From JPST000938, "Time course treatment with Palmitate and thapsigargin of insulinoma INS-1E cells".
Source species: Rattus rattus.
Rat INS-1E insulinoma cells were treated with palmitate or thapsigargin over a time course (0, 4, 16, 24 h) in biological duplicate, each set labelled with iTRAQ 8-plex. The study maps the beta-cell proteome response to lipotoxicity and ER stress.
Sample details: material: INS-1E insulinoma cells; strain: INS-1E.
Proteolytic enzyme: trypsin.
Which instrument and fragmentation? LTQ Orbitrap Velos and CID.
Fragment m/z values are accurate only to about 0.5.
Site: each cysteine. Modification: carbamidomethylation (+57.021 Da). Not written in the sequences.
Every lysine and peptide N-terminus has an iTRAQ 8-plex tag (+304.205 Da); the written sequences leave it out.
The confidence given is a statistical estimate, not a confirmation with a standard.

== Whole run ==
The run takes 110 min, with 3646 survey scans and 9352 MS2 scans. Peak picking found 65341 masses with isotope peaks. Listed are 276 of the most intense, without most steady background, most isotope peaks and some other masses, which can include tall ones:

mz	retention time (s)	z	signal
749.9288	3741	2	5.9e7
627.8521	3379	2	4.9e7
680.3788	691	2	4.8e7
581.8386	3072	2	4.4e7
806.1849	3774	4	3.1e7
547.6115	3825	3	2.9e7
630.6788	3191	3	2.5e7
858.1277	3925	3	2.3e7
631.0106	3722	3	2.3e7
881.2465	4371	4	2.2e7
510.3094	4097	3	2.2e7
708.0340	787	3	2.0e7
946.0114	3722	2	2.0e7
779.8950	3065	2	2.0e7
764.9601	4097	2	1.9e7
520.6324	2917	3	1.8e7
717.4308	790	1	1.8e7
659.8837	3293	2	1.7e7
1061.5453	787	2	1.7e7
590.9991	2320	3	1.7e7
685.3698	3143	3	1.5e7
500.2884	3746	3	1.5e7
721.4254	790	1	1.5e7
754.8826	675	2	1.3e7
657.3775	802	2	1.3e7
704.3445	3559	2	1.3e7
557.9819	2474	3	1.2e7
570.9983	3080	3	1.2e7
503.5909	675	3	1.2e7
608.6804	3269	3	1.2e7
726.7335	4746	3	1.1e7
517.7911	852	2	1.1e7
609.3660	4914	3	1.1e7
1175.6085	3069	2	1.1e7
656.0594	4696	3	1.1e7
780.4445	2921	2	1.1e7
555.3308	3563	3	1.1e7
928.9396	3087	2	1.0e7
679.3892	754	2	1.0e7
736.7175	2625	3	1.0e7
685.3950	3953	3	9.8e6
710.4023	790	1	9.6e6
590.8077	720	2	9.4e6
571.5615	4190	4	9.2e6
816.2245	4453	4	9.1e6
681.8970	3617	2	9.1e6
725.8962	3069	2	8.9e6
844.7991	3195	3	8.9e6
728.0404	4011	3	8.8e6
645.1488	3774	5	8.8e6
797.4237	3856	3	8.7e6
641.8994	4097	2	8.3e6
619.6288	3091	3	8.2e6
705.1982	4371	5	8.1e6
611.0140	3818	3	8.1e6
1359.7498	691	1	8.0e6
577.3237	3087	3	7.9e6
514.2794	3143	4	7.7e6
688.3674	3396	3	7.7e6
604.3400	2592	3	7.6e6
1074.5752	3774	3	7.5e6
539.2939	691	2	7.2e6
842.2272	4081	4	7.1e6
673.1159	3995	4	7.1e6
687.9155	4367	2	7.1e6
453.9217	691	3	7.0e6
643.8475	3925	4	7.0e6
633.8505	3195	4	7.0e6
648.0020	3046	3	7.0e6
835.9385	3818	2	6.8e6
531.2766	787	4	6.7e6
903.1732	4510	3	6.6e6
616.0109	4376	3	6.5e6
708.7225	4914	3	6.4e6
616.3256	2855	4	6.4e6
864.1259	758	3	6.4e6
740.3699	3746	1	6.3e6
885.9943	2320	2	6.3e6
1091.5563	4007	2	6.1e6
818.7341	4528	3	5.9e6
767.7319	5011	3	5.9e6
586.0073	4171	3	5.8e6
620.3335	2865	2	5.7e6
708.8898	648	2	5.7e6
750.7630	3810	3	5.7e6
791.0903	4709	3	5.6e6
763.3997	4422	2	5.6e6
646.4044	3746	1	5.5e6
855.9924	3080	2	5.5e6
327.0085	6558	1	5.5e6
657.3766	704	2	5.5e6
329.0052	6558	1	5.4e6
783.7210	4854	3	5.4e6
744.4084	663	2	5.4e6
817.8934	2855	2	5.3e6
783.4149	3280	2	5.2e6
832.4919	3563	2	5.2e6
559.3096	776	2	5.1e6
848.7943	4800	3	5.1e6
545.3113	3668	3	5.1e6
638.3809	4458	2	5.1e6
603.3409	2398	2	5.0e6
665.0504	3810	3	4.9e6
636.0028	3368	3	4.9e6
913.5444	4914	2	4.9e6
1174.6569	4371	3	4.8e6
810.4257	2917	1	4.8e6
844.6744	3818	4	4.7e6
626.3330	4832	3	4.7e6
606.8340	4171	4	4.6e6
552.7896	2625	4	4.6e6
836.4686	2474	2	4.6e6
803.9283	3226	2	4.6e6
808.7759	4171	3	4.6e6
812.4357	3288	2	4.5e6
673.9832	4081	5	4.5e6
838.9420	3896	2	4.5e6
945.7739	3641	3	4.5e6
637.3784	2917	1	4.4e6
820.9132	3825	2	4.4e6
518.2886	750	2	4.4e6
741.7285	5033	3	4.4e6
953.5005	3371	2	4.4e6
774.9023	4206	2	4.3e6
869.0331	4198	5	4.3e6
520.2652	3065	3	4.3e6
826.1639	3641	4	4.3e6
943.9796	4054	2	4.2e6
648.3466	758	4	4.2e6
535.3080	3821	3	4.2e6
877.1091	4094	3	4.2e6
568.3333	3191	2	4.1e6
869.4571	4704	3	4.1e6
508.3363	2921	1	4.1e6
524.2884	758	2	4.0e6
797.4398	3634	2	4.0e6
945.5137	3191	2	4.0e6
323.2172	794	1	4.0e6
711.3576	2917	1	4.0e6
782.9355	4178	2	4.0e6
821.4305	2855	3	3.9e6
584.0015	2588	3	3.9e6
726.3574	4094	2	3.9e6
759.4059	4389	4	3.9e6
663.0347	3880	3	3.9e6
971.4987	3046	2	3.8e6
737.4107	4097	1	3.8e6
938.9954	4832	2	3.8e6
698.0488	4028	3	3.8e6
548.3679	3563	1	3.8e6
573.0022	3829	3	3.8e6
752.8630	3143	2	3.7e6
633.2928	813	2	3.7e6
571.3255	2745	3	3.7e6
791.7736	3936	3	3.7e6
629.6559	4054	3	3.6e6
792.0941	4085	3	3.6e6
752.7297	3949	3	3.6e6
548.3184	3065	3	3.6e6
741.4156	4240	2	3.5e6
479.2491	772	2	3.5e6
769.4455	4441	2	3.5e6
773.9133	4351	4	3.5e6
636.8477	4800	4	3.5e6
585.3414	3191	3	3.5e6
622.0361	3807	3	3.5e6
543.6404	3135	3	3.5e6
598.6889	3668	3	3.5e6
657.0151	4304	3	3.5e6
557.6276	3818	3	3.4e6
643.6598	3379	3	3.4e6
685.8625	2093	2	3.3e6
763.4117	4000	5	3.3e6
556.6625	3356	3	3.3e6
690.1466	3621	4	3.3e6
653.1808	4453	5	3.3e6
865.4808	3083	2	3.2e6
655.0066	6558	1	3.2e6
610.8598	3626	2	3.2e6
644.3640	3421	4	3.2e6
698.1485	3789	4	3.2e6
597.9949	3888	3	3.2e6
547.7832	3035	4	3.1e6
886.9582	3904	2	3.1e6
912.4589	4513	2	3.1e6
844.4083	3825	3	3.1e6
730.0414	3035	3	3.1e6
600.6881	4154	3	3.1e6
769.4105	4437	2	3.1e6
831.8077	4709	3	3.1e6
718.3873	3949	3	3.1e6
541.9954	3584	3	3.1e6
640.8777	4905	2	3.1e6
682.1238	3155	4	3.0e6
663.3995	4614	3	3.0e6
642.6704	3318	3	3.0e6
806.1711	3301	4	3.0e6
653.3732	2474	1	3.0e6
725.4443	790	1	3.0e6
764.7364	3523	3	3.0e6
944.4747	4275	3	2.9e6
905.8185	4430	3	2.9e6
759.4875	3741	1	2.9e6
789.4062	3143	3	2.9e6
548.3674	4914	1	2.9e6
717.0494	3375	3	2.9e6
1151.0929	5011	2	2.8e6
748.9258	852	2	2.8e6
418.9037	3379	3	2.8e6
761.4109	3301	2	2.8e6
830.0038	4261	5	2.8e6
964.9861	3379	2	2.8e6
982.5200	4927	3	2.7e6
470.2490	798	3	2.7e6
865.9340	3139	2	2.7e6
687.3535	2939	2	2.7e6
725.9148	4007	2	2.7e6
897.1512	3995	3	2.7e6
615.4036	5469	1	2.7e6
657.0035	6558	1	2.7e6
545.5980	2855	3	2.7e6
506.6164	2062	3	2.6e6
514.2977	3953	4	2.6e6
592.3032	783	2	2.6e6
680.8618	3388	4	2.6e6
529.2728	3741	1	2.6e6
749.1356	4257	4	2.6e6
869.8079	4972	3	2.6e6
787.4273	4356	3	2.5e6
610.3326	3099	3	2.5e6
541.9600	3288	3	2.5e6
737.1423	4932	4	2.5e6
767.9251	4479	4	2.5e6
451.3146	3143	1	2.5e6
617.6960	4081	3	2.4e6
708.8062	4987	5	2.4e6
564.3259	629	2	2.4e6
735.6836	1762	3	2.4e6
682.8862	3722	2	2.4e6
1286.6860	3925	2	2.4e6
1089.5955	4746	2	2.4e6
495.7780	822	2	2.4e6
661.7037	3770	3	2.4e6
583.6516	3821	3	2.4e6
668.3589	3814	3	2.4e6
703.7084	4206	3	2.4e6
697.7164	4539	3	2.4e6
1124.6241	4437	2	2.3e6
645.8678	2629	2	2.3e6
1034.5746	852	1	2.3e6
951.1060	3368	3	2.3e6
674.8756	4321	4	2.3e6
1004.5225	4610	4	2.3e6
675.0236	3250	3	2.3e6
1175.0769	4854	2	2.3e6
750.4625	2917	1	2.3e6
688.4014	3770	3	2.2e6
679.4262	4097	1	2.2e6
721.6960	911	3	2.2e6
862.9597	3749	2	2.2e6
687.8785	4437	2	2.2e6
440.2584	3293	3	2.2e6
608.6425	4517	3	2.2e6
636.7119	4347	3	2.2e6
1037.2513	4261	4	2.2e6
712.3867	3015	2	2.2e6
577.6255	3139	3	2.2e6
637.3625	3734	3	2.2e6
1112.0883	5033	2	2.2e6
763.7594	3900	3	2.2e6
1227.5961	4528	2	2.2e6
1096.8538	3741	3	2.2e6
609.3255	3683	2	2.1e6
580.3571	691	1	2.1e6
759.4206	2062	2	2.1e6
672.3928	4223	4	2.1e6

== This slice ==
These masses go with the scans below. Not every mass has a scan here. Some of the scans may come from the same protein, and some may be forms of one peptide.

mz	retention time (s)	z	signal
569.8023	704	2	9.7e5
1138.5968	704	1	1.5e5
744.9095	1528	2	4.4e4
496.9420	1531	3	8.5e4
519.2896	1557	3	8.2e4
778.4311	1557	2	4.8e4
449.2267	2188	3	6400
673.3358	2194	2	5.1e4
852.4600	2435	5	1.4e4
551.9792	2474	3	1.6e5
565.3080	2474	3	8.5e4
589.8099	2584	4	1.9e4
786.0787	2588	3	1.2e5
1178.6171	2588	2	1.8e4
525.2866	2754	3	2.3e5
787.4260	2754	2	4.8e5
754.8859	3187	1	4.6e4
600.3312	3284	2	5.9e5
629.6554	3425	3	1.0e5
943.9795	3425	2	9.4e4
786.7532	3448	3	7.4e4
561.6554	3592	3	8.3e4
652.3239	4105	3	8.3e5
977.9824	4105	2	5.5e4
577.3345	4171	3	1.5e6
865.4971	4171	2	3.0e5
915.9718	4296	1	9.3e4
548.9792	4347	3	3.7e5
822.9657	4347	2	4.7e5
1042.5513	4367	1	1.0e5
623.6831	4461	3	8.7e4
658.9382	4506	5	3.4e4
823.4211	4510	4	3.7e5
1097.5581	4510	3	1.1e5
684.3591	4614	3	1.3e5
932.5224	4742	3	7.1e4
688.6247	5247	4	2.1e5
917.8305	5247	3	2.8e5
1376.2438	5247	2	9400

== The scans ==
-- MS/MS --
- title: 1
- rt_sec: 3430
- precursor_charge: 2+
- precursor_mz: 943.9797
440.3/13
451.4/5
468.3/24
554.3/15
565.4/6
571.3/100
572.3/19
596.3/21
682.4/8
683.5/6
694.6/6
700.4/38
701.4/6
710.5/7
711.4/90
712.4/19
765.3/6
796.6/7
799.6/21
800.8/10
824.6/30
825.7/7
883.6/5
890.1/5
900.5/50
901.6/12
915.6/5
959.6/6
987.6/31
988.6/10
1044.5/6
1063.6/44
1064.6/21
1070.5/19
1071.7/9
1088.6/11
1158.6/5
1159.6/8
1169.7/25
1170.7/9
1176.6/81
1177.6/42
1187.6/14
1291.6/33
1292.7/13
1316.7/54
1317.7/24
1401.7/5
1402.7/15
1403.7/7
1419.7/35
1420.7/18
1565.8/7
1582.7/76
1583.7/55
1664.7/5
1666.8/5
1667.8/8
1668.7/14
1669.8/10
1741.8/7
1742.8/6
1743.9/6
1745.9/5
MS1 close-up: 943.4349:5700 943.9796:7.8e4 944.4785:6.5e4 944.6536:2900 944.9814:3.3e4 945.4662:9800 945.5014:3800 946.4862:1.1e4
Call: YQDLYTVEPNNAR
ID confidence: 0.99
Competing matches: none in contention
Interpreted peaks:
571.3: y5
700.4: y6
799.6: y7
900.5: y8
1063.6: y9
1176.6: y10
1291.6: y11
1419.7: y12
710.5: y12++
468.3: b1
596.3: b2
711.4: b3
824.6: b4
987.6: b5
1088.6: b6
1187.6: b7
1316.7: b8
554.3: y5-NH3
682.4: y6-H2O
883.6: y8-NH3
1158.6: y10-H2O
1401.7: y12-H2O
1402.7: y12-NH3
1070.5: b6-H2O
1169.7: b7-H2O
440.3: a1
796.6: a4
959.6: a5
572.3: y5 isotope
701.4: y6 isotope
712.4: b3 isotope
825.7: b4 isotope
901.6: y8 isotope
988.6: b5 isotope
1064.6: y9 isotope
1071.7: b6-H2O isotope
1177.6: y10 isotope
1292.7: y11 isotope
1317.7: b8 isotope
1403.7: y12-NH3 isotope
1420.7: y12 isotope

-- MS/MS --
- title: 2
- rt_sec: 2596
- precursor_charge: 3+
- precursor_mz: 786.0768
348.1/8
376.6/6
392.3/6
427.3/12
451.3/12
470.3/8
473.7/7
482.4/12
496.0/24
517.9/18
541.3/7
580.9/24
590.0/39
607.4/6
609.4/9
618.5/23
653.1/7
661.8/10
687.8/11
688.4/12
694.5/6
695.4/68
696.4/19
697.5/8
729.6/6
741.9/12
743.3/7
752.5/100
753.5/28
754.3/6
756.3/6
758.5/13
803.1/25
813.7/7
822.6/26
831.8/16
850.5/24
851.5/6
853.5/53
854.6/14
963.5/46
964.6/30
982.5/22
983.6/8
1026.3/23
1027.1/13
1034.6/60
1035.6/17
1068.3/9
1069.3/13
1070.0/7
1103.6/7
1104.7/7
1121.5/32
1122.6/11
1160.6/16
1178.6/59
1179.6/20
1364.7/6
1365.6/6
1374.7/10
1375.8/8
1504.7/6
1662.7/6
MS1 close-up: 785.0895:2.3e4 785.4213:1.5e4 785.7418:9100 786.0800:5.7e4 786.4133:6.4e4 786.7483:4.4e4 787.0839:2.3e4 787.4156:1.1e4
Call: SSQGDALASGPVETGPM(ox)K
ID confidence: 0.99
Competing matches: none in contention
Interpreted peaks:
451.3: y1
695.4: y3
752.5: y4
853.5: y5
427.3: y5++
982.5: y6
541.3: y7++
618.5: y9++
661.8: y10++
392.3: b1
607.4: b3
850.5: b6
963.5: b7
482.4: b7++
1034.6: b8
517.9: b8++
1121.5: b9
590.0: b10++
1374.7: b12
687.8: b12++
803.1: b14++
831.8: b15++
609.4: y9-H2O++
653.1: y10-H2O++
1103.6: b9-H2O
1104.7: b9-NH3
580.9: b10-H2O++
743.3: b13-H2O++
822.6: b15-H2O++
1160.6: b10-H2O or y8-H2O
1178.6: y8 or b10
696.4: y3 isotope
753.5: y4 isotope
851.5: b6 isotope
854.6: y5 isotope
983.6: y6 isotope
1035.6: b8 isotope
1122.6: b9 isotope
1375.8: b12 isotope

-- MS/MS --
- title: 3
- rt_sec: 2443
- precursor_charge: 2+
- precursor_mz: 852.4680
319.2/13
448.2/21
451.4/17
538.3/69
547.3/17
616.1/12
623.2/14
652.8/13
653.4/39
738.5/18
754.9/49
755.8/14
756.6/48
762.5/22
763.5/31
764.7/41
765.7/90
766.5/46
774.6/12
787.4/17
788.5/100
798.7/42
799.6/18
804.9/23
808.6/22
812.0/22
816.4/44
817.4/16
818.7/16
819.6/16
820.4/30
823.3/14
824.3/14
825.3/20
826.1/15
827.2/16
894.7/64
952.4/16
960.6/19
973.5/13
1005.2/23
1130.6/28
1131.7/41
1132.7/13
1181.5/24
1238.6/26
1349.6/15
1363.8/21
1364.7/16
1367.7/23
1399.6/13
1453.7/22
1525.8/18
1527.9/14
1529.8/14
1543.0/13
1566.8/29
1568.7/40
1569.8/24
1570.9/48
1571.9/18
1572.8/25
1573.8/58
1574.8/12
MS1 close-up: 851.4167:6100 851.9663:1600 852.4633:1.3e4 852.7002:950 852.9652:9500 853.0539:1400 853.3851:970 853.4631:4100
Call: unknown

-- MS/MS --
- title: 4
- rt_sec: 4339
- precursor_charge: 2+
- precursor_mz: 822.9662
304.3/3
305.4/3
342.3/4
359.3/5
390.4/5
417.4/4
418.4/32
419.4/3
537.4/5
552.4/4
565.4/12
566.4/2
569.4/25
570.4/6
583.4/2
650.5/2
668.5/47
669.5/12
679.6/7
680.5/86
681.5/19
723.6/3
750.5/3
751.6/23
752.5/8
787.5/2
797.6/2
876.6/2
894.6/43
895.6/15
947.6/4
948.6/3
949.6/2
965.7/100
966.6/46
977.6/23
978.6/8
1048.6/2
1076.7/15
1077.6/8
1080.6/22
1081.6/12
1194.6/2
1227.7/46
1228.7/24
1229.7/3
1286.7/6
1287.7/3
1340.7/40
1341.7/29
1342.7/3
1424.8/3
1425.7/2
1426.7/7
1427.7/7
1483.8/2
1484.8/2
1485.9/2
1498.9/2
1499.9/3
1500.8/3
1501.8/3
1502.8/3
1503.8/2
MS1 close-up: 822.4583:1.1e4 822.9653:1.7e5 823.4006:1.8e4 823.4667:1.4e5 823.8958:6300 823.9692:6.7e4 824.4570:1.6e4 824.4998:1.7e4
Call: LFDAPEVPLPSR
ID confidence: 0.99
Competing matches: none in contention
Interpreted peaks:
359.3: y3
569.4: y5
668.5: y6
797.6: y7
894.6: y8
965.7: y9
1080.6: y10
1227.7: y11
418.4: b1
565.4: b2
680.5: b3
751.6: b4
977.6: b6
1076.7: b7
1286.7: b9
342.3: y3-NH3
552.4: y5-NH3
650.5: y6-H2O
876.6: y8-H2O
947.6: y9-H2O
390.4: a1
537.4: a2
723.6: a4
419.4: b1 isotope
566.4: b2 isotope
570.4: y5 isotope
669.5: y6 isotope
681.5: b3 isotope
752.5: b4 isotope
895.6: y8 isotope
966.6: y9 isotope
978.6: b6 isotope
1077.6: b7 isotope
1081.6: y10 isotope
1228.7: y11 isotope
1287.7: b9 isotope

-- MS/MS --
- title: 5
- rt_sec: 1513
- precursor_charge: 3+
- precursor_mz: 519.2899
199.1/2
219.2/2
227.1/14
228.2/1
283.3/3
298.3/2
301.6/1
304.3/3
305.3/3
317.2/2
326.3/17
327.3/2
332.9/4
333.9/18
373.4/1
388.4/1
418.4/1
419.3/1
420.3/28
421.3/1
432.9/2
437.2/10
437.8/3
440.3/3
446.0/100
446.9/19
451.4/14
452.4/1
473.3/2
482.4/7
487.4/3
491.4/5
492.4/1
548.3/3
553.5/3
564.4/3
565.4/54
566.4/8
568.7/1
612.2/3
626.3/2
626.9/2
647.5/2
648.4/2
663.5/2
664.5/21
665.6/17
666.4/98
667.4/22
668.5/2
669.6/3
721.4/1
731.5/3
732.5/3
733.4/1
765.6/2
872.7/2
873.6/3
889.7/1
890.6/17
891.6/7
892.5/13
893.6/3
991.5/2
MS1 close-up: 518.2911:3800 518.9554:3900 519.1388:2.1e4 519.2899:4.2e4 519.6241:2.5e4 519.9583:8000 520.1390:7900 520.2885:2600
Call: DVM(ox)PEVNK
ID confidence: 0.98
Competing matches: none in contention
Interpreted peaks:
451.4: y1
565.4: y2
283.3: y2++
664.5: y3
332.9: y3++
890.6: y5
446.0: y5++
420.3: b1
666.4: b3
333.9: b3++
892.5: b5
991.5: b6
553.5: b7++
548.3: y2-NH3
647.5: y3-NH3
487.4: b6-H2O++
491.4: a2
421.3: b1 isotope
452.4: y1 isotope
566.4: y2 isotope
667.4: b3 isotope
891.6: y5 isotope
893.6: b5 isotope

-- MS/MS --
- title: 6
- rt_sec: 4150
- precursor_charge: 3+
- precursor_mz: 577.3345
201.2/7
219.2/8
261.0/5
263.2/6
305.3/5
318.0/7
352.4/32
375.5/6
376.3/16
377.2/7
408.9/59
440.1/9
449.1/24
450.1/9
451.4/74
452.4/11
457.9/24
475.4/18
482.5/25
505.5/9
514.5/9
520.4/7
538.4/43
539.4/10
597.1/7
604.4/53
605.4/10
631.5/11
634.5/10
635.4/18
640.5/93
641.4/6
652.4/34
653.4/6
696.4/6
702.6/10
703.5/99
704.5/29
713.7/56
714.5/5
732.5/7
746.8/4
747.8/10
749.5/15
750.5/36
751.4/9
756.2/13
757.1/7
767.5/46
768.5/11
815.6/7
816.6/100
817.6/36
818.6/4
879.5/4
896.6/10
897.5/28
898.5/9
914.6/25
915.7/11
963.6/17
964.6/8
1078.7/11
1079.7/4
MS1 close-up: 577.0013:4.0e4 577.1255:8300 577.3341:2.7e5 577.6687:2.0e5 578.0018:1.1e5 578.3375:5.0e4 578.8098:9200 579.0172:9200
Call: AVEVLFDNSK
ID confidence: 0.99
Competing matches: none in contention
Interpreted peaks:
451.4: y1
538.4: y2
652.4: y3
767.5: y4
914.6: y5
457.9: y5++
514.5: y6++
376.3: b1
475.4: b2
604.4: b3
703.5: b4
352.4: b4++
816.6: b5
408.9: b5++
963.6: b6
482.5: b6++
1078.7: b7
597.1: b8++
640.5: b9++
520.4: y2-H2O
634.5: y3-H2O
635.4: y3-NH3
749.5: y4-H2O
750.5: y4-NH3
896.6: y5-H2O
897.5: y5-NH3
505.5: y6-H2O++
631.5: b9-H2O++
452.4: y1 isotope
539.4: y2 isotope
605.4: b3 isotope
653.4: y3 isotope
704.5: b4 isotope
751.4: y4-NH3 isotope
768.5: y4 isotope
817.6: b5 isotope
898.5: y5-NH3 isotope
915.7: y5 isotope
964.6: b6 isotope
1079.7: b7 isotope

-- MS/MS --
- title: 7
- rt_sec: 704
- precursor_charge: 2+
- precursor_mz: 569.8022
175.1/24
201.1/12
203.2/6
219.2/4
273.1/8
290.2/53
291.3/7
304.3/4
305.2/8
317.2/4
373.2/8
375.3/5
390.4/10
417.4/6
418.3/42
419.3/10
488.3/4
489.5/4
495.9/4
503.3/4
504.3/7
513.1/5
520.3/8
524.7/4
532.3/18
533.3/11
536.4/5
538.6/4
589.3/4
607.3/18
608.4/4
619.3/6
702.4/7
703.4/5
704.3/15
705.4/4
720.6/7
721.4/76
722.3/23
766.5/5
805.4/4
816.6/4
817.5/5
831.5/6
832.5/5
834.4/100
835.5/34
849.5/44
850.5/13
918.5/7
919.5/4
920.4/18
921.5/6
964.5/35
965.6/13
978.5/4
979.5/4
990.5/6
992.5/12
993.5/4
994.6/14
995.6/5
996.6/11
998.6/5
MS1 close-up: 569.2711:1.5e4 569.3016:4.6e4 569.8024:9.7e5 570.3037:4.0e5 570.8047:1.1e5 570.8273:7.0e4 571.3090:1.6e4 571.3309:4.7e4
Call: INSTEDR
ID confidence: 0.99
Competing matches: none in contention
Interpreted peaks:
175.1: y1
290.2: y2
520.3: y4
607.3: y5
721.4: y6
418.3: b1
532.3: b2
619.3: b3
720.6: b4
849.5: b5
964.5: b6
273.1: y2-NH3
503.3: y4-NH3
589.3: y5-H2O
704.3: y6-NH3
702.4: b4-H2O
831.5: b5-H2O
390.4: a1
504.3: a2
608.4: y5 isotope
705.4: y6-NH3 isotope
722.3: y6 isotope
850.5: b5 isotope
965.6: b6 isotope

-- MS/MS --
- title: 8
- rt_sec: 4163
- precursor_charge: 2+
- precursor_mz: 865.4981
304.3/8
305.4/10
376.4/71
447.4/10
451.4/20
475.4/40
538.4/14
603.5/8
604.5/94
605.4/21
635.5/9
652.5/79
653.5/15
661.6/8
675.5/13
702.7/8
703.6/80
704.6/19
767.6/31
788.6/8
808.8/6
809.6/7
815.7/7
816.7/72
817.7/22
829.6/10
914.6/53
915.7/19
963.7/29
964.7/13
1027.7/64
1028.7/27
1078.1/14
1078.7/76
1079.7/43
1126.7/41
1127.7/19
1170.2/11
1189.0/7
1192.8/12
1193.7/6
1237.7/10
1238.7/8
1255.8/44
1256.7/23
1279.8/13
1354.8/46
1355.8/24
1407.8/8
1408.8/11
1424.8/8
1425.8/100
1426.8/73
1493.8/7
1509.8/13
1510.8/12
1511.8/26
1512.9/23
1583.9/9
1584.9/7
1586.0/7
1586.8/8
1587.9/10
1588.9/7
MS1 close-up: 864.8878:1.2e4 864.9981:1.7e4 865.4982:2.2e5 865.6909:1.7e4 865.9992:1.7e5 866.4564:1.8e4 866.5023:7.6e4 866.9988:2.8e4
Same neutral mass as scan 6, at another charge and at about the same time. The peaks in common include scan 6's b5, b6, b7, y1, y2, y3, y4 and y5.
Call: AVEVLFDNSK
ID confidence: 0.99
Competing matches: none in contention
Interpreted peaks:
451.4: y1
538.4: y2
652.5: y3
767.6: y4
914.6: y5
1027.7: y6
1126.7: y7
1255.8: y8
1354.8: y9
376.4: b1
475.4: b2
604.5: b3
703.6: b4
816.7: b5
963.7: b6
1078.7: b7
1192.8: b8
1279.8: b9
635.5: y3-NH3
1237.7: y8-H2O
447.4: a2
675.5: a4
605.4: b3 isotope
653.5: y3 isotope
704.6: b4 isotope
817.7: b5 isotope
915.7: y5 isotope
964.7: b6 isotope
1028.7: y6 isotope
1079.7: b7 isotope
1127.7: y7 isotope
1193.7: b8 isotope
1256.7: y8 isotope
1355.8: y9 isotope

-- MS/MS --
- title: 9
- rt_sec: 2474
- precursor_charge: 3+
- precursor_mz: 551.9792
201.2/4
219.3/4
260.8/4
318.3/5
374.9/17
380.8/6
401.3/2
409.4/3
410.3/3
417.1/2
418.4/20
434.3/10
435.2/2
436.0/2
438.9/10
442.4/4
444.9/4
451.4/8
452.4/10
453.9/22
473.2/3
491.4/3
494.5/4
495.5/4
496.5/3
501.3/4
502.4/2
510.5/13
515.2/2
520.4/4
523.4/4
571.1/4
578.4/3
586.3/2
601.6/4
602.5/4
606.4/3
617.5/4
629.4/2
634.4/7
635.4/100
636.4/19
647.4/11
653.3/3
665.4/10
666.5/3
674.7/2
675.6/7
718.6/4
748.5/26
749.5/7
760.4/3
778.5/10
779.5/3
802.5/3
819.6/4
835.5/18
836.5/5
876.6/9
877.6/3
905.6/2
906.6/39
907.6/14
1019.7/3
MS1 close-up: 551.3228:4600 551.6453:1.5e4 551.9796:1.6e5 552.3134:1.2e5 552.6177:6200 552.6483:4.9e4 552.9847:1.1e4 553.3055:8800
Call: EGSSIGAIDS(-h2o)K
ID confidence: 0.85
Competing matches: none in contention
Interpreted peaks:
451.4: y1
520.4: y2
635.4: y3
748.5: y4
374.9: y4++
819.6: y5
410.3: y5++
876.6: y6
438.9: y6++
434.3: b1
491.4: b2
578.4: b3
665.4: b4
778.5: b5
835.5: b6
418.4: b6++
906.6: b7
453.9: b7++
1019.7: b8
510.5: b8++
617.5: y3-H2O
802.5: y5-NH3
647.4: b4-H2O
435.2: b1 isotope
636.4: y3 isotope
666.5: b4 isotope
749.5: y4 isotope
779.5: b5 isotope
836.5: b6 isotope
877.6: y6 isotope
907.6: b7 isotope

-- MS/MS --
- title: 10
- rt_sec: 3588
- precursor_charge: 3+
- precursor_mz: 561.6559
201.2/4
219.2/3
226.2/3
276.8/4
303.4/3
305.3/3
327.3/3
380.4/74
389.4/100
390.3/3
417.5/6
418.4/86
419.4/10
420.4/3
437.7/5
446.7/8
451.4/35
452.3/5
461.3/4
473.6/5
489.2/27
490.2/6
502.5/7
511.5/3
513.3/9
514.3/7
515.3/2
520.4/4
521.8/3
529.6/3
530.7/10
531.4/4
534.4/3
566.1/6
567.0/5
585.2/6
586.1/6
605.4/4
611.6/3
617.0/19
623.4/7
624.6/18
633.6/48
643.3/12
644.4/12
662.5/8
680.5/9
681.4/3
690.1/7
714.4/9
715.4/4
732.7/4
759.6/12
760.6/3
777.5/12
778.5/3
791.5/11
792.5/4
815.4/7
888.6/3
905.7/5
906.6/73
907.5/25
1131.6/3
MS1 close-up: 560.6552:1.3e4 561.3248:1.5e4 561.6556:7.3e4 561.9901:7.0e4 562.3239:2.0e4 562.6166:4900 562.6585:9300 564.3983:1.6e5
Call: IPEFDPGATK
ID confidence: 0.99
Competing matches: none in contention
Interpreted peaks:
451.4: y1
276.8: y2++
623.4: y3
680.5: y4
777.5: y5
389.4: y5++
446.7: y6++
520.4: y7++
633.6: y9++
418.4: b1
644.4: b3
791.5: b4
906.6: b5
502.5: b6++
530.7: b7++
1131.6: b8
617.0: b9++
534.4: y2-H2O
662.5: y4-H2O
759.6: y5-H2O
380.4: y5-H2O++
624.6: y9-H2O++
888.6: b5-H2O
419.4: b1 isotope
452.3: y1 isotope
681.4: y4 isotope
760.6: y5-H2O isotope
778.5: y5 isotope
792.5: b4 isotope
907.5: b5 isotope

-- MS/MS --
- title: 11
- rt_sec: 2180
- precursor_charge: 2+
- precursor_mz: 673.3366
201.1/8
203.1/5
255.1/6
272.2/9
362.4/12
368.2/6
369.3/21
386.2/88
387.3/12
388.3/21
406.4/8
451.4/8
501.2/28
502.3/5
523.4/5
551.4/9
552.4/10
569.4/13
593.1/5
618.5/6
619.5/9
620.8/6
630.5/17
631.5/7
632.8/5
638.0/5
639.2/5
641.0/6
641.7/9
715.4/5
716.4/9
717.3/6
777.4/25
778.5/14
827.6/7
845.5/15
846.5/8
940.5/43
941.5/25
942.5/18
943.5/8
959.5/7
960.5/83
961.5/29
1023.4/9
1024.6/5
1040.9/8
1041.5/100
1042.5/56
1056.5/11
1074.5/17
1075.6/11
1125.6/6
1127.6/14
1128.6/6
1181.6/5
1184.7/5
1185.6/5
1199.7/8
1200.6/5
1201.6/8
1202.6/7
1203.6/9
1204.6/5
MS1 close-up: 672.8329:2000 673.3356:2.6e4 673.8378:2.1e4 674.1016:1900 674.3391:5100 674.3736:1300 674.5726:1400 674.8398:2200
Call: TYFEDNPR
ID confidence: 0.99
Competing matches: none in contention
Interpreted peaks:
272.2: y2
386.2: y3
501.2: y4
630.5: y5
777.4: y6
940.5: y7
406.4: b1
569.4: b2
716.4: b3
845.5: b4
960.5: b5
1074.5: b6
255.1: y2-NH3
368.2: y3-H2O
369.3: y3-NH3
551.4: b2-H2O
552.4: b2-NH3
827.6: b4-H2O
1056.5: b6-H2O
387.3: y3 isotope
502.3: y4 isotope
631.5: y5 isotope
778.5: y6 isotope
846.5: b4 isotope
941.5: y7 isotope
961.5: b5 isotope
1075.6: b6 isotope

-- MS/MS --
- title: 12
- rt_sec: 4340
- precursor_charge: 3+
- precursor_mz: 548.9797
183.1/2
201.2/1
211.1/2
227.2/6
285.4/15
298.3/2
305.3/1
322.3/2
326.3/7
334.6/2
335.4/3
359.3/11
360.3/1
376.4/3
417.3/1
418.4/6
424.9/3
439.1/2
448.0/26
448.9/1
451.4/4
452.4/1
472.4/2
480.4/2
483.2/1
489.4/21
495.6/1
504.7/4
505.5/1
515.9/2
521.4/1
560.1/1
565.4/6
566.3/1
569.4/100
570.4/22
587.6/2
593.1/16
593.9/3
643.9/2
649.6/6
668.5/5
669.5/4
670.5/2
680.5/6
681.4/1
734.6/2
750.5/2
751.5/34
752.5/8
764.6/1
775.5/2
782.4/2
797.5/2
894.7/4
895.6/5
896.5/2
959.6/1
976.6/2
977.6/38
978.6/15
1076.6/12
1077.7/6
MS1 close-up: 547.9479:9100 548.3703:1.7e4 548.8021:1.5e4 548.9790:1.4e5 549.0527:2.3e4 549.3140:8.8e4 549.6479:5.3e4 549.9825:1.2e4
Same neutral mass as scan 4, in a different charge state and at about the same time. Recurring here: that scan's b4, b6, b7, y3, y5, y6, y7 and y8.
Call: LFDAPEVPLPSR
ID confidence: 0.99
Competing matches: none in contention
Interpreted peaks:
359.3: y3
472.4: y4
569.4: y5
285.4: y5++
668.5: y6
334.6: y6++
797.5: y7
894.7: y8
448.0: y8++
418.4: b1
565.4: b2
680.5: b3
751.5: b4
977.6: b6
489.4: b6++
1076.6: b7
587.6: b8++
360.3: y3 isotope
566.3: b2 isotope
570.4: y5 isotope
681.4: b3 isotope
752.5: b4 isotope
978.6: b6 isotope
1077.7: b7 isotope

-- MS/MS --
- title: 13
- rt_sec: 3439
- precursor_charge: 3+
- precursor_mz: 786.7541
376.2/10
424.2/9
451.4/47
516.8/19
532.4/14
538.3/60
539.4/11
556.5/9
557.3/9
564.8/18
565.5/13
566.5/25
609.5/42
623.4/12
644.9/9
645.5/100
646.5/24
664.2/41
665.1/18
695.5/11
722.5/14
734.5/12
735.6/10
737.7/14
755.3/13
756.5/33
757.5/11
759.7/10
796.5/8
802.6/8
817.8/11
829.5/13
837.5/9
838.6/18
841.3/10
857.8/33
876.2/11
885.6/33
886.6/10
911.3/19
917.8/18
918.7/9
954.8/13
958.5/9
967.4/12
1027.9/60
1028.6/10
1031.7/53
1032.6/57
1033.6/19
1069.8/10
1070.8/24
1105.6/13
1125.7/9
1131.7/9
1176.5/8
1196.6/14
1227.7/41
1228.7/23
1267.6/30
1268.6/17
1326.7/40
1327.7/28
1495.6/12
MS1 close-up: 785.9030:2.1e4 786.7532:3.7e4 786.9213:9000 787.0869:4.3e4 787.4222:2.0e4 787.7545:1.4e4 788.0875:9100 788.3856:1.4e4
Call: NLLPSSDPVVM(ox)EM(ox)ASK
ID confidence: 0.99
Competing matches: none in contention
Interpreted peaks:
451.4: y1
538.3: y2
609.5: y3
756.5: y4
885.6: y5
1032.6: y6
1131.7: y7
566.5: y7++
857.8: y13++
532.4: b2
645.5: b3
829.5: b5
1031.7: b7
564.8: b8++
1227.7: b9
1326.7: b10
737.7: b11++
911.3: b14++
954.8: b15++
664.2: b10++ or y9++
539.4: y2 isotope
646.5: b3 isotope
757.5: y4 isotope
886.6: y5 isotope
1033.6: y6 isotope
1228.7: b9 isotope

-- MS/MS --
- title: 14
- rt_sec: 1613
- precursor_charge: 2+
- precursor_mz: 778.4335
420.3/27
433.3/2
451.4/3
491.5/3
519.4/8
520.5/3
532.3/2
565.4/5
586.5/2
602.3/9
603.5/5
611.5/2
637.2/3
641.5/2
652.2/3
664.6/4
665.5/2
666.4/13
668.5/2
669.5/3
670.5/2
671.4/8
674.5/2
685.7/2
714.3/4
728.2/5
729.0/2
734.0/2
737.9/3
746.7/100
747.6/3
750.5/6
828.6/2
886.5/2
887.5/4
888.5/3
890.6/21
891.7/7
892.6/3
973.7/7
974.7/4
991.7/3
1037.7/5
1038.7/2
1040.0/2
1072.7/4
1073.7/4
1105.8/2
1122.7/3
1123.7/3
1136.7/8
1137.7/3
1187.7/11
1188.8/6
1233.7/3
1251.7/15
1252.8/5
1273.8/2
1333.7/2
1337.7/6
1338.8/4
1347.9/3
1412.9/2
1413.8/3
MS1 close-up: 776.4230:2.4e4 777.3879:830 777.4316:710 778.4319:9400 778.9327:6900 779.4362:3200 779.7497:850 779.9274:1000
Same neutral mass as scan 5, in a different charge state, but 2 min later. Shared peaks include scan 5's b1, b3, y1, y2, y3 and y5.
Call: DVM(ox)PEVNK
ID confidence: 0.99
Competing matches: none in contention
Interpreted peaks:
451.4: y1
565.4: y2
664.6: y3
890.6: y5
1037.7: y6
1136.7: y7
420.3: b1
519.4: b2
666.4: b3
433.3: y1-H2O
491.5: a2
520.5: b2 isotope
665.5: y3 isotope
891.7: y5 isotope
1038.7: y6 isotope
1137.7: y7 isotope

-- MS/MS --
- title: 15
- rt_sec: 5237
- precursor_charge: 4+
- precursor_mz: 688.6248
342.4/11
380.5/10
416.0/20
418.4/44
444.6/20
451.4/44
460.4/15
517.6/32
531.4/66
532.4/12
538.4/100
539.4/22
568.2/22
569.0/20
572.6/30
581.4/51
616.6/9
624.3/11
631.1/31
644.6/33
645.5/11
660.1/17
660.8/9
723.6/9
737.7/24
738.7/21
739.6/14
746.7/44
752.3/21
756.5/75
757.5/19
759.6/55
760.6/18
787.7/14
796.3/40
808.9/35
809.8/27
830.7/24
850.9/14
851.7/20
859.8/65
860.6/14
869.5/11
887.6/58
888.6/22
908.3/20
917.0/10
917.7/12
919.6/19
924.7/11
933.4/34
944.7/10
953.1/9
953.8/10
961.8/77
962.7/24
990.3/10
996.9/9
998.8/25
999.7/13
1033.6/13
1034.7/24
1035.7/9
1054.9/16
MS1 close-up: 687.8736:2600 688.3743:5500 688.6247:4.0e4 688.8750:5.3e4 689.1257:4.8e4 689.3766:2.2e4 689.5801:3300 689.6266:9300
Call: ILLDAGFTNELVQNYW(diox)SK
ID confidence: 0.90
Competing matches: none in contention
Interpreted peaks:
451.4: y1
538.4: y2
756.5: y3
919.6: y4
460.4: y4++
1033.6: y5
517.6: y5++
581.4: y6++
631.1: y7++
752.3: y9++
808.9: y10++
859.8: y11++
933.4: y12++
961.8: y13++
1054.9: y15++
418.4: b1
531.4: b2
644.6: b3
759.6: b4
830.7: b5
887.6: b6
1034.7: b7
746.7: b11++
796.3: b12++
998.8: b15++
616.6: a3 or b9-H2O++
532.4: b2 isotope
539.4: y2 isotope
645.5: b3 isotope
757.5: y3 isotope
760.6: b4 isotope
888.6: b6 isotope
1035.7: b7 isotope

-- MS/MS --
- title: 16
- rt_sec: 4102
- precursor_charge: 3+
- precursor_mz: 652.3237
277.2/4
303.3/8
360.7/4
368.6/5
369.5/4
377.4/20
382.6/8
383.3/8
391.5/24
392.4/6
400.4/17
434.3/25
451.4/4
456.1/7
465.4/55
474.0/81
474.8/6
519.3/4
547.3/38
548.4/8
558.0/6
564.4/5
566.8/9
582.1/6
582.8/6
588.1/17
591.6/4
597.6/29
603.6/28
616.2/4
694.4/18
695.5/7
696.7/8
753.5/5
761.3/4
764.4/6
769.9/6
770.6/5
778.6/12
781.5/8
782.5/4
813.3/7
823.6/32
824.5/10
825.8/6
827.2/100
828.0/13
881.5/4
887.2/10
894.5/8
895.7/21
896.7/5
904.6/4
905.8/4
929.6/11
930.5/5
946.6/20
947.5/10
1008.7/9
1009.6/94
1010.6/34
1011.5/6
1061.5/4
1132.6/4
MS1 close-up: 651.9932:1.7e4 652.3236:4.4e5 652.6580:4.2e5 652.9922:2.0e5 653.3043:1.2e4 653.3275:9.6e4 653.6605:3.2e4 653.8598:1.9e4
Call: ELFEADPERFNHF
ID confidence: 0.99
Competing matches: none in contention
Interpreted peaks:
303.3: y2
564.4: y4
946.6: y7
474.0: y7++
1061.5: y8
1132.6: y9
566.8: y9++
434.3: b1
547.3: b2
694.4: b3
823.6: b4
894.5: b5
1009.6: b6
696.7: b9++
769.9: b10++
827.2: b11++
895.7: b12++
597.6: b12+++
519.3: a2
548.4: b2 isotope
695.5: b3 isotope
824.5: b4 isotope
947.5: y7 isotope
1010.6: b6 isotope

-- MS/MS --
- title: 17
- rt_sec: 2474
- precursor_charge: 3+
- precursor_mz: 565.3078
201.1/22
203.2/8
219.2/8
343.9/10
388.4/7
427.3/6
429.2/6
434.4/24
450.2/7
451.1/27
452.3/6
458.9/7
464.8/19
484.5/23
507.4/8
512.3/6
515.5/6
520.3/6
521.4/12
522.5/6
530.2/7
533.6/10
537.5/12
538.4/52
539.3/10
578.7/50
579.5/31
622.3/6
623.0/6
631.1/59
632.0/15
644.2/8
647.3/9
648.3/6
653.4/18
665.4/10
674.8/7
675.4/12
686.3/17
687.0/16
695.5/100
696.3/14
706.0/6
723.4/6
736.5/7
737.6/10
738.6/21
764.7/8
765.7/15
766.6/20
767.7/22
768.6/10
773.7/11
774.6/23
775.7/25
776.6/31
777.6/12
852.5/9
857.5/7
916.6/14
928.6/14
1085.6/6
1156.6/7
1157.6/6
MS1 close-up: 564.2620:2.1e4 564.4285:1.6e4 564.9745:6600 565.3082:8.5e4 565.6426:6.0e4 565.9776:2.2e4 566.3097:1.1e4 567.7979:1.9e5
Call: no reliable match

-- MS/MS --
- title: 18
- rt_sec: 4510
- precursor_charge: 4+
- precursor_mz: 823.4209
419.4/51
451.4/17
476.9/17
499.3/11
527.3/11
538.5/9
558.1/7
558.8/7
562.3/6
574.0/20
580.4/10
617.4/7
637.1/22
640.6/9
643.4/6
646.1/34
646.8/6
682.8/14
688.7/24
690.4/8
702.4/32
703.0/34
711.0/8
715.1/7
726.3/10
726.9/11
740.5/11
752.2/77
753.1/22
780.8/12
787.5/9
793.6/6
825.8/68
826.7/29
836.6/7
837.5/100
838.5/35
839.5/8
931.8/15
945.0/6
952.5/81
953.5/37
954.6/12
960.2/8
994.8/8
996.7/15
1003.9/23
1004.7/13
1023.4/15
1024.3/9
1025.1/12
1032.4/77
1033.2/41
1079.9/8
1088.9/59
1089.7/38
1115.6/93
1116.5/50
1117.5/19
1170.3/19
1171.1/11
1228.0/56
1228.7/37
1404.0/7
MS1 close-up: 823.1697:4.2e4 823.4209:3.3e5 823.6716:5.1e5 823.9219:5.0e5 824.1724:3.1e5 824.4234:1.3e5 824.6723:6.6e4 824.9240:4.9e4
Call: RVLECLASGIVM(ox)PDGSGIYDPCEK
ID confidence: 0.99
Competing matches: none in contention
Interpreted peaks:
451.4: y1
580.4: y2
740.5: y3
837.5: y4
419.4: y4++
952.5: y5
476.9: y5++
1115.6: y6
643.4: y8++
538.5: b6++
574.0: b7++
617.4: b8++
646.1: b9++
1404.0: b10
702.4: b10++
752.2: b11++
825.8: b12++
931.8: b14++
960.2: b15++
1003.9: b16++
1032.4: b17++
1088.9: b18++
1170.3: b19++
1228.0: b20++
562.3: y2-H2O
994.8: b16-H2O++
1079.9: b18-H2O++
1023.4: b17-H2O++ or b17-NH3++
838.5: y4 isotope
953.5: y5 isotope
1116.5: y6 isotope

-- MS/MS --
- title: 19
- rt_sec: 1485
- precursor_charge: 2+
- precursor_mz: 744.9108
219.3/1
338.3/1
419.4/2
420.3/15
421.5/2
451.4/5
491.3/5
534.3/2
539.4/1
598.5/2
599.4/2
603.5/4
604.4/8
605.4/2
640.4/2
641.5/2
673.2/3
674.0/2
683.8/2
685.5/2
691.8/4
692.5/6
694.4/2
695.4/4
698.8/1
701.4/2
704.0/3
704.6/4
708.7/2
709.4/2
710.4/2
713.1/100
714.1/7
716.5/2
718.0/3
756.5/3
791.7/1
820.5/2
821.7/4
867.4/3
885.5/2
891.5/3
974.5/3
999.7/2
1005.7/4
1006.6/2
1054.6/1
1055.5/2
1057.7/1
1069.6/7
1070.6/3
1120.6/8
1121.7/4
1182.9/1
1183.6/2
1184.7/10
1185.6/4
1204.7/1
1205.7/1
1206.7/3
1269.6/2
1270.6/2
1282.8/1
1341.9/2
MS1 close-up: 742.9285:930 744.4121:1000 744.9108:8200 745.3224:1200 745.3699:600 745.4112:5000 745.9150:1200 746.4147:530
Call: DALESAM(ox)K
ID confidence: 0.90
Competing matches: none in contention
Interpreted peaks:
451.4: y1
756.5: y4
885.5: y5
1069.6: y7
420.3: b1
491.3: b2
604.4: b3
891.5: b6
421.5: b1 isotope
605.4: b3 isotope
1070.6: y7 isotope

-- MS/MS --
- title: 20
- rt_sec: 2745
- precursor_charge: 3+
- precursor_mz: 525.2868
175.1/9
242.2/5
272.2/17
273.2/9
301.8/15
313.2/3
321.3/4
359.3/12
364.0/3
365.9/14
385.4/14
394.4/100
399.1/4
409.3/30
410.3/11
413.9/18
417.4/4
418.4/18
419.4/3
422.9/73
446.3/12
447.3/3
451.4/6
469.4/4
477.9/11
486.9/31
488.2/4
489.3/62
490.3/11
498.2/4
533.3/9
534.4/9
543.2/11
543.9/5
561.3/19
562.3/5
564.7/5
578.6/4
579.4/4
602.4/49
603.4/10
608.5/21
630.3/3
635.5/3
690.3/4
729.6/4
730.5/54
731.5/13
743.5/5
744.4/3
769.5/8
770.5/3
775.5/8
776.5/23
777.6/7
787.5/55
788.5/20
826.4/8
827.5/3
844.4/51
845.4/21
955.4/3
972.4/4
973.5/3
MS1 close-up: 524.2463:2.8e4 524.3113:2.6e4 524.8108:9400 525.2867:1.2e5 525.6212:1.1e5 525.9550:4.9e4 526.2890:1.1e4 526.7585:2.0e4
Call: LAIQGPEDSPSR
ID confidence: 0.99
Competing matches: none in contention
Interpreted peaks:
175.1: y1
359.3: y3
446.3: y4
561.3: y5
690.3: y6
394.4: y7++
844.4: y8
422.9: y8++
972.4: y9
486.9: y9++
418.4: b1
489.3: b2
602.4: b3
301.8: b3++
730.5: b4
365.9: b4++
608.5: b9++
826.4: y8-H2O
413.9: y8-H2O++
955.4: y9-NH3
477.9: y9-H2O++
543.2: y10++ or y5-H2O
769.5: b5-H2O or y7-H2O
787.5: y7 or b5
419.4: b1 isotope
447.3: y4 isotope
490.3: b2 isotope
562.3: y5 isotope
603.4: b3 isotope
731.5: b4 isotope
827.5: y8-H2O isotope
845.4: y8 isotope
973.5: y9 isotope

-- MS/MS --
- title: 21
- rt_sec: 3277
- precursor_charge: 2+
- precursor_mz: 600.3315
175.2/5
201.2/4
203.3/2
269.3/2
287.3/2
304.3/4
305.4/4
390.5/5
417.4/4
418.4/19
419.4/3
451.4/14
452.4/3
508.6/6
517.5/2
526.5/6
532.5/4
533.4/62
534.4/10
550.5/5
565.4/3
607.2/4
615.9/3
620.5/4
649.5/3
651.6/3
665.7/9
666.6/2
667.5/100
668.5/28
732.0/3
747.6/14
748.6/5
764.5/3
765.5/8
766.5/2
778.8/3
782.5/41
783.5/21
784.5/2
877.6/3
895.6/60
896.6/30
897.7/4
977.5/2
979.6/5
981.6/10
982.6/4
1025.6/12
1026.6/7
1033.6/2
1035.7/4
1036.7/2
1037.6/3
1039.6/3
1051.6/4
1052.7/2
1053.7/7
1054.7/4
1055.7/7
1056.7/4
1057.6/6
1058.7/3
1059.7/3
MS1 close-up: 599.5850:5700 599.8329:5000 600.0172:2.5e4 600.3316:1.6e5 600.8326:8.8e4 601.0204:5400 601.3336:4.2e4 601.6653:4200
Call: IDSYIER
ID confidence: 0.99
Competing matches: none in contention
Interpreted peaks:
175.2: y1
304.3: y2
417.4: y3
667.5: y5
782.5: y6
418.4: b1
533.4: b2
620.5: b3
783.5: b4
1025.6: b6
287.3: y2-NH3
649.5: y5-H2O
764.5: y6-H2O
390.5: a1
419.4: b1 isotope
534.4: b2 isotope
668.5: y5 isotope
784.5: b4 isotope
1026.6: b6 isotope

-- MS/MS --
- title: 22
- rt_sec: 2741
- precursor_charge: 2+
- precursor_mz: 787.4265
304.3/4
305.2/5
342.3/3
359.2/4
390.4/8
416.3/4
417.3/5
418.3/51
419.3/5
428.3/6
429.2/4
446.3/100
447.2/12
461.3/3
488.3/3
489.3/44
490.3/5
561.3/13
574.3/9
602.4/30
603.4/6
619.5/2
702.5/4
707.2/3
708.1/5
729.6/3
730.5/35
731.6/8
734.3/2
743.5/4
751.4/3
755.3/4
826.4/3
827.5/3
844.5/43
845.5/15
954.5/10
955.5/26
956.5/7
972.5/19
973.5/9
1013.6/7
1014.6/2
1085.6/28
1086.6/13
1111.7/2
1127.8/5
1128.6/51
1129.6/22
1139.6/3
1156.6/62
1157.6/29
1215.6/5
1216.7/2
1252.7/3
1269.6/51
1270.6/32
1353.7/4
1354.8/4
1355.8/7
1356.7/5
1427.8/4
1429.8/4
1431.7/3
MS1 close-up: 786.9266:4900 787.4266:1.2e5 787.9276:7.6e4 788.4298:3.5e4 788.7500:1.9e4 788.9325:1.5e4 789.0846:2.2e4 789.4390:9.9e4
The same neutral mass as scan 20, in a different charge state and at about the same time. The peaks in common include scan 20's b2, b3, b4, y3, y4, y5, y8 and y9.
Call: LAIQGPEDSPSR
ID confidence: 0.99
Competing matches: none in contention
Interpreted peaks:
359.2: y3
446.3: y4
561.3: y5
844.5: y8
972.5: y9
1085.6: y10
1156.6: y11
418.3: b1
489.3: b2
602.4: b3
730.5: b4
1013.6: b7
1128.6: b8
1215.6: b9
342.3: y3-NH3
428.3: y4-H2O
826.4: y8-H2O
954.5: y9-H2O
955.5: y9-NH3
1139.6: y11-NH3
1111.7: b8-NH3
390.4: a1
461.3: a2
574.3: a3
702.5: a4
419.3: b1 isotope
447.2: y4 isotope
490.3: b2 isotope
603.4: b3 isotope
731.6: b4 isotope
845.5: y8 isotope
956.5: y9-NH3 isotope
973.5: y9 isotope
1014.6: b7 isotope
1086.6: y10 isotope
1129.6: b8 isotope
1157.6: y11 isotope
1216.7: b9 isotope

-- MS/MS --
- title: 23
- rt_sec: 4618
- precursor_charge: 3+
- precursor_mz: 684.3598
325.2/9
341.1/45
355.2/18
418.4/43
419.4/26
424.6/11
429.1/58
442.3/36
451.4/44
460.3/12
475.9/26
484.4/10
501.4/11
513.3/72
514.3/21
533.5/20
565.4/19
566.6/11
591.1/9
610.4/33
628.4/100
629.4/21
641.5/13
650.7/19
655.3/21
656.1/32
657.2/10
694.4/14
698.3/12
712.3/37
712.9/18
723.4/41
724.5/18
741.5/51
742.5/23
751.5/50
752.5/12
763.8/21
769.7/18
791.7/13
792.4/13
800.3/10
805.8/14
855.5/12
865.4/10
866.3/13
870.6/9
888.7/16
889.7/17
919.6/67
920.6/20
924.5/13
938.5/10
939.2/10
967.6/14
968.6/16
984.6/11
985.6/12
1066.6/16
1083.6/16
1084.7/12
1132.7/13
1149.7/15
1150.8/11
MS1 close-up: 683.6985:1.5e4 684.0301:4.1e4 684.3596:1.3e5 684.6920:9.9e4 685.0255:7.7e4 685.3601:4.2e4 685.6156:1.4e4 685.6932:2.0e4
Call: no peptide assigned

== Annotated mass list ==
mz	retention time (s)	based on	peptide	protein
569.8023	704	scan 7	INSTEDR	Gpi
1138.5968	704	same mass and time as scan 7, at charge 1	INSTEDR	Gpi
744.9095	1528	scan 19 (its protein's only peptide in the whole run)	DALESAM(ox)K	Sec16a (rests on one peptide)
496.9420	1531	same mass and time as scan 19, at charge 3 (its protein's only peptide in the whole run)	DALESAM(ox)K	Sec16a (rests on one peptide)
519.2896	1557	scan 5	DVM(ox)PEVNK	Gpi
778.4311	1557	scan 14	DVM(ox)PEVNK	Gpi
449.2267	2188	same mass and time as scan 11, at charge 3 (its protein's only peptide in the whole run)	TYFEDNPR	Ddx56 (rests on one peptide)
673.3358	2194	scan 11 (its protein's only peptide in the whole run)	TYFEDNPR	Ddx56 (rests on one peptide)
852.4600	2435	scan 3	unassigned	-
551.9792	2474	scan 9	EGSSIGAIDS(-h2o)K	Cs
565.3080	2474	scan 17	unassigned	-
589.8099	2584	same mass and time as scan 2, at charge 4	SSQGDALASGPVETGPM(ox)K	Mtor
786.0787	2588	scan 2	SSQGDALASGPVETGPM(ox)K	Mtor
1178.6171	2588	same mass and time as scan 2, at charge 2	SSQGDALASGPVETGPM(ox)K	Mtor
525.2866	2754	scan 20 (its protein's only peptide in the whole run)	LAIQGPEDSPSR	Mlf2 (rests on one peptide)
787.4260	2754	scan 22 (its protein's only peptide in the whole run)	LAIQGPEDSPSR	Mlf2 (rests on one peptide)
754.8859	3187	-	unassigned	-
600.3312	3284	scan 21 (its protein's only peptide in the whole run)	IDSYIER	Kit (rests on one peptide)
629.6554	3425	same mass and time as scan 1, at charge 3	YQDLYTVEPNNAR	Cacna2d1
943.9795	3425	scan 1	YQDLYTVEPNNAR	Cacna2d1
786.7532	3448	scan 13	NLLPSSDPVVM(ox)EM(ox)ASK	Mtor
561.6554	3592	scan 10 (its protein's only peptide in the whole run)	IPEFDPGATK	Rcor3 (rests on one peptide)
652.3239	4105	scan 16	ELFEADPERFNHF	Gpi
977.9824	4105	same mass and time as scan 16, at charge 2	ELFEADPERFNHF	Gpi
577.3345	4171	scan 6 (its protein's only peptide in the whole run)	AVEVLFDNSK	Rsl1d1 (rests on one peptide)
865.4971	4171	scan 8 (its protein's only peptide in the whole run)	AVEVLFDNSK	Rsl1d1 (rests on one peptide)
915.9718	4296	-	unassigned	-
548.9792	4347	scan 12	LFDAPEVPLPSR	Mtor
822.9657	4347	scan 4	LFDAPEVPLPSR	Mtor
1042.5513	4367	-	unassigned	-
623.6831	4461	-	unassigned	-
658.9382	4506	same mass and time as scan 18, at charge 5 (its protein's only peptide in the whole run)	RVLECLASGIVM(ox)PDGSGIYDPCEK	Ilf3 (rests on one peptide)
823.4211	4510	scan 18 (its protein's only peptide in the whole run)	RVLECLASGIVM(ox)PDGSGIYDPCEK	Ilf3 (rests on one peptide)
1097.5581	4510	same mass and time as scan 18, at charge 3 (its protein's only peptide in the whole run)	RVLECLASGIVM(ox)PDGSGIYDPCEK	Ilf3 (rests on one peptide)
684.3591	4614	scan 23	unassigned	-
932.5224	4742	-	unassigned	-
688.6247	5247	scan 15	ILLDAGFTNELVQNYW(diox)SK	Cacna2d1
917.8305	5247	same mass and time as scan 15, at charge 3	ILLDAGFTNELVQNYW(diox)SK	Cacna2d1
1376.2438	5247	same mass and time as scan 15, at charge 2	ILLDAGFTNELVQNYW(diox)SK	Cacna2d1

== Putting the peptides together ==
- Scans 1 and 15: 2 peptides of Voltage-dependent calcium channel subunit alpha-2/delta-1 (Cacna2d1, P54290, Rattus norvegicus). These scans cover residues 64-76 and 693-710 of its 1091 residues.
- Scans 2, 4, 12 and 13: 3 peptides of Serine/threonine-protein kinase mTOR (Mtor, P42346, Rattus norvegicus). These scans cover residues 113-128, 1121-1132 and 1239-1256 of its 2549 residues.
- Scans 5, 7, 14 and 16: 3 peptides of Glucose-6-phosphate isomerase (Gpi, Q6P6V0, Rattus norvegicus). These scans cover residues 28-40, 90-96 and 117-124 of its 558 residues.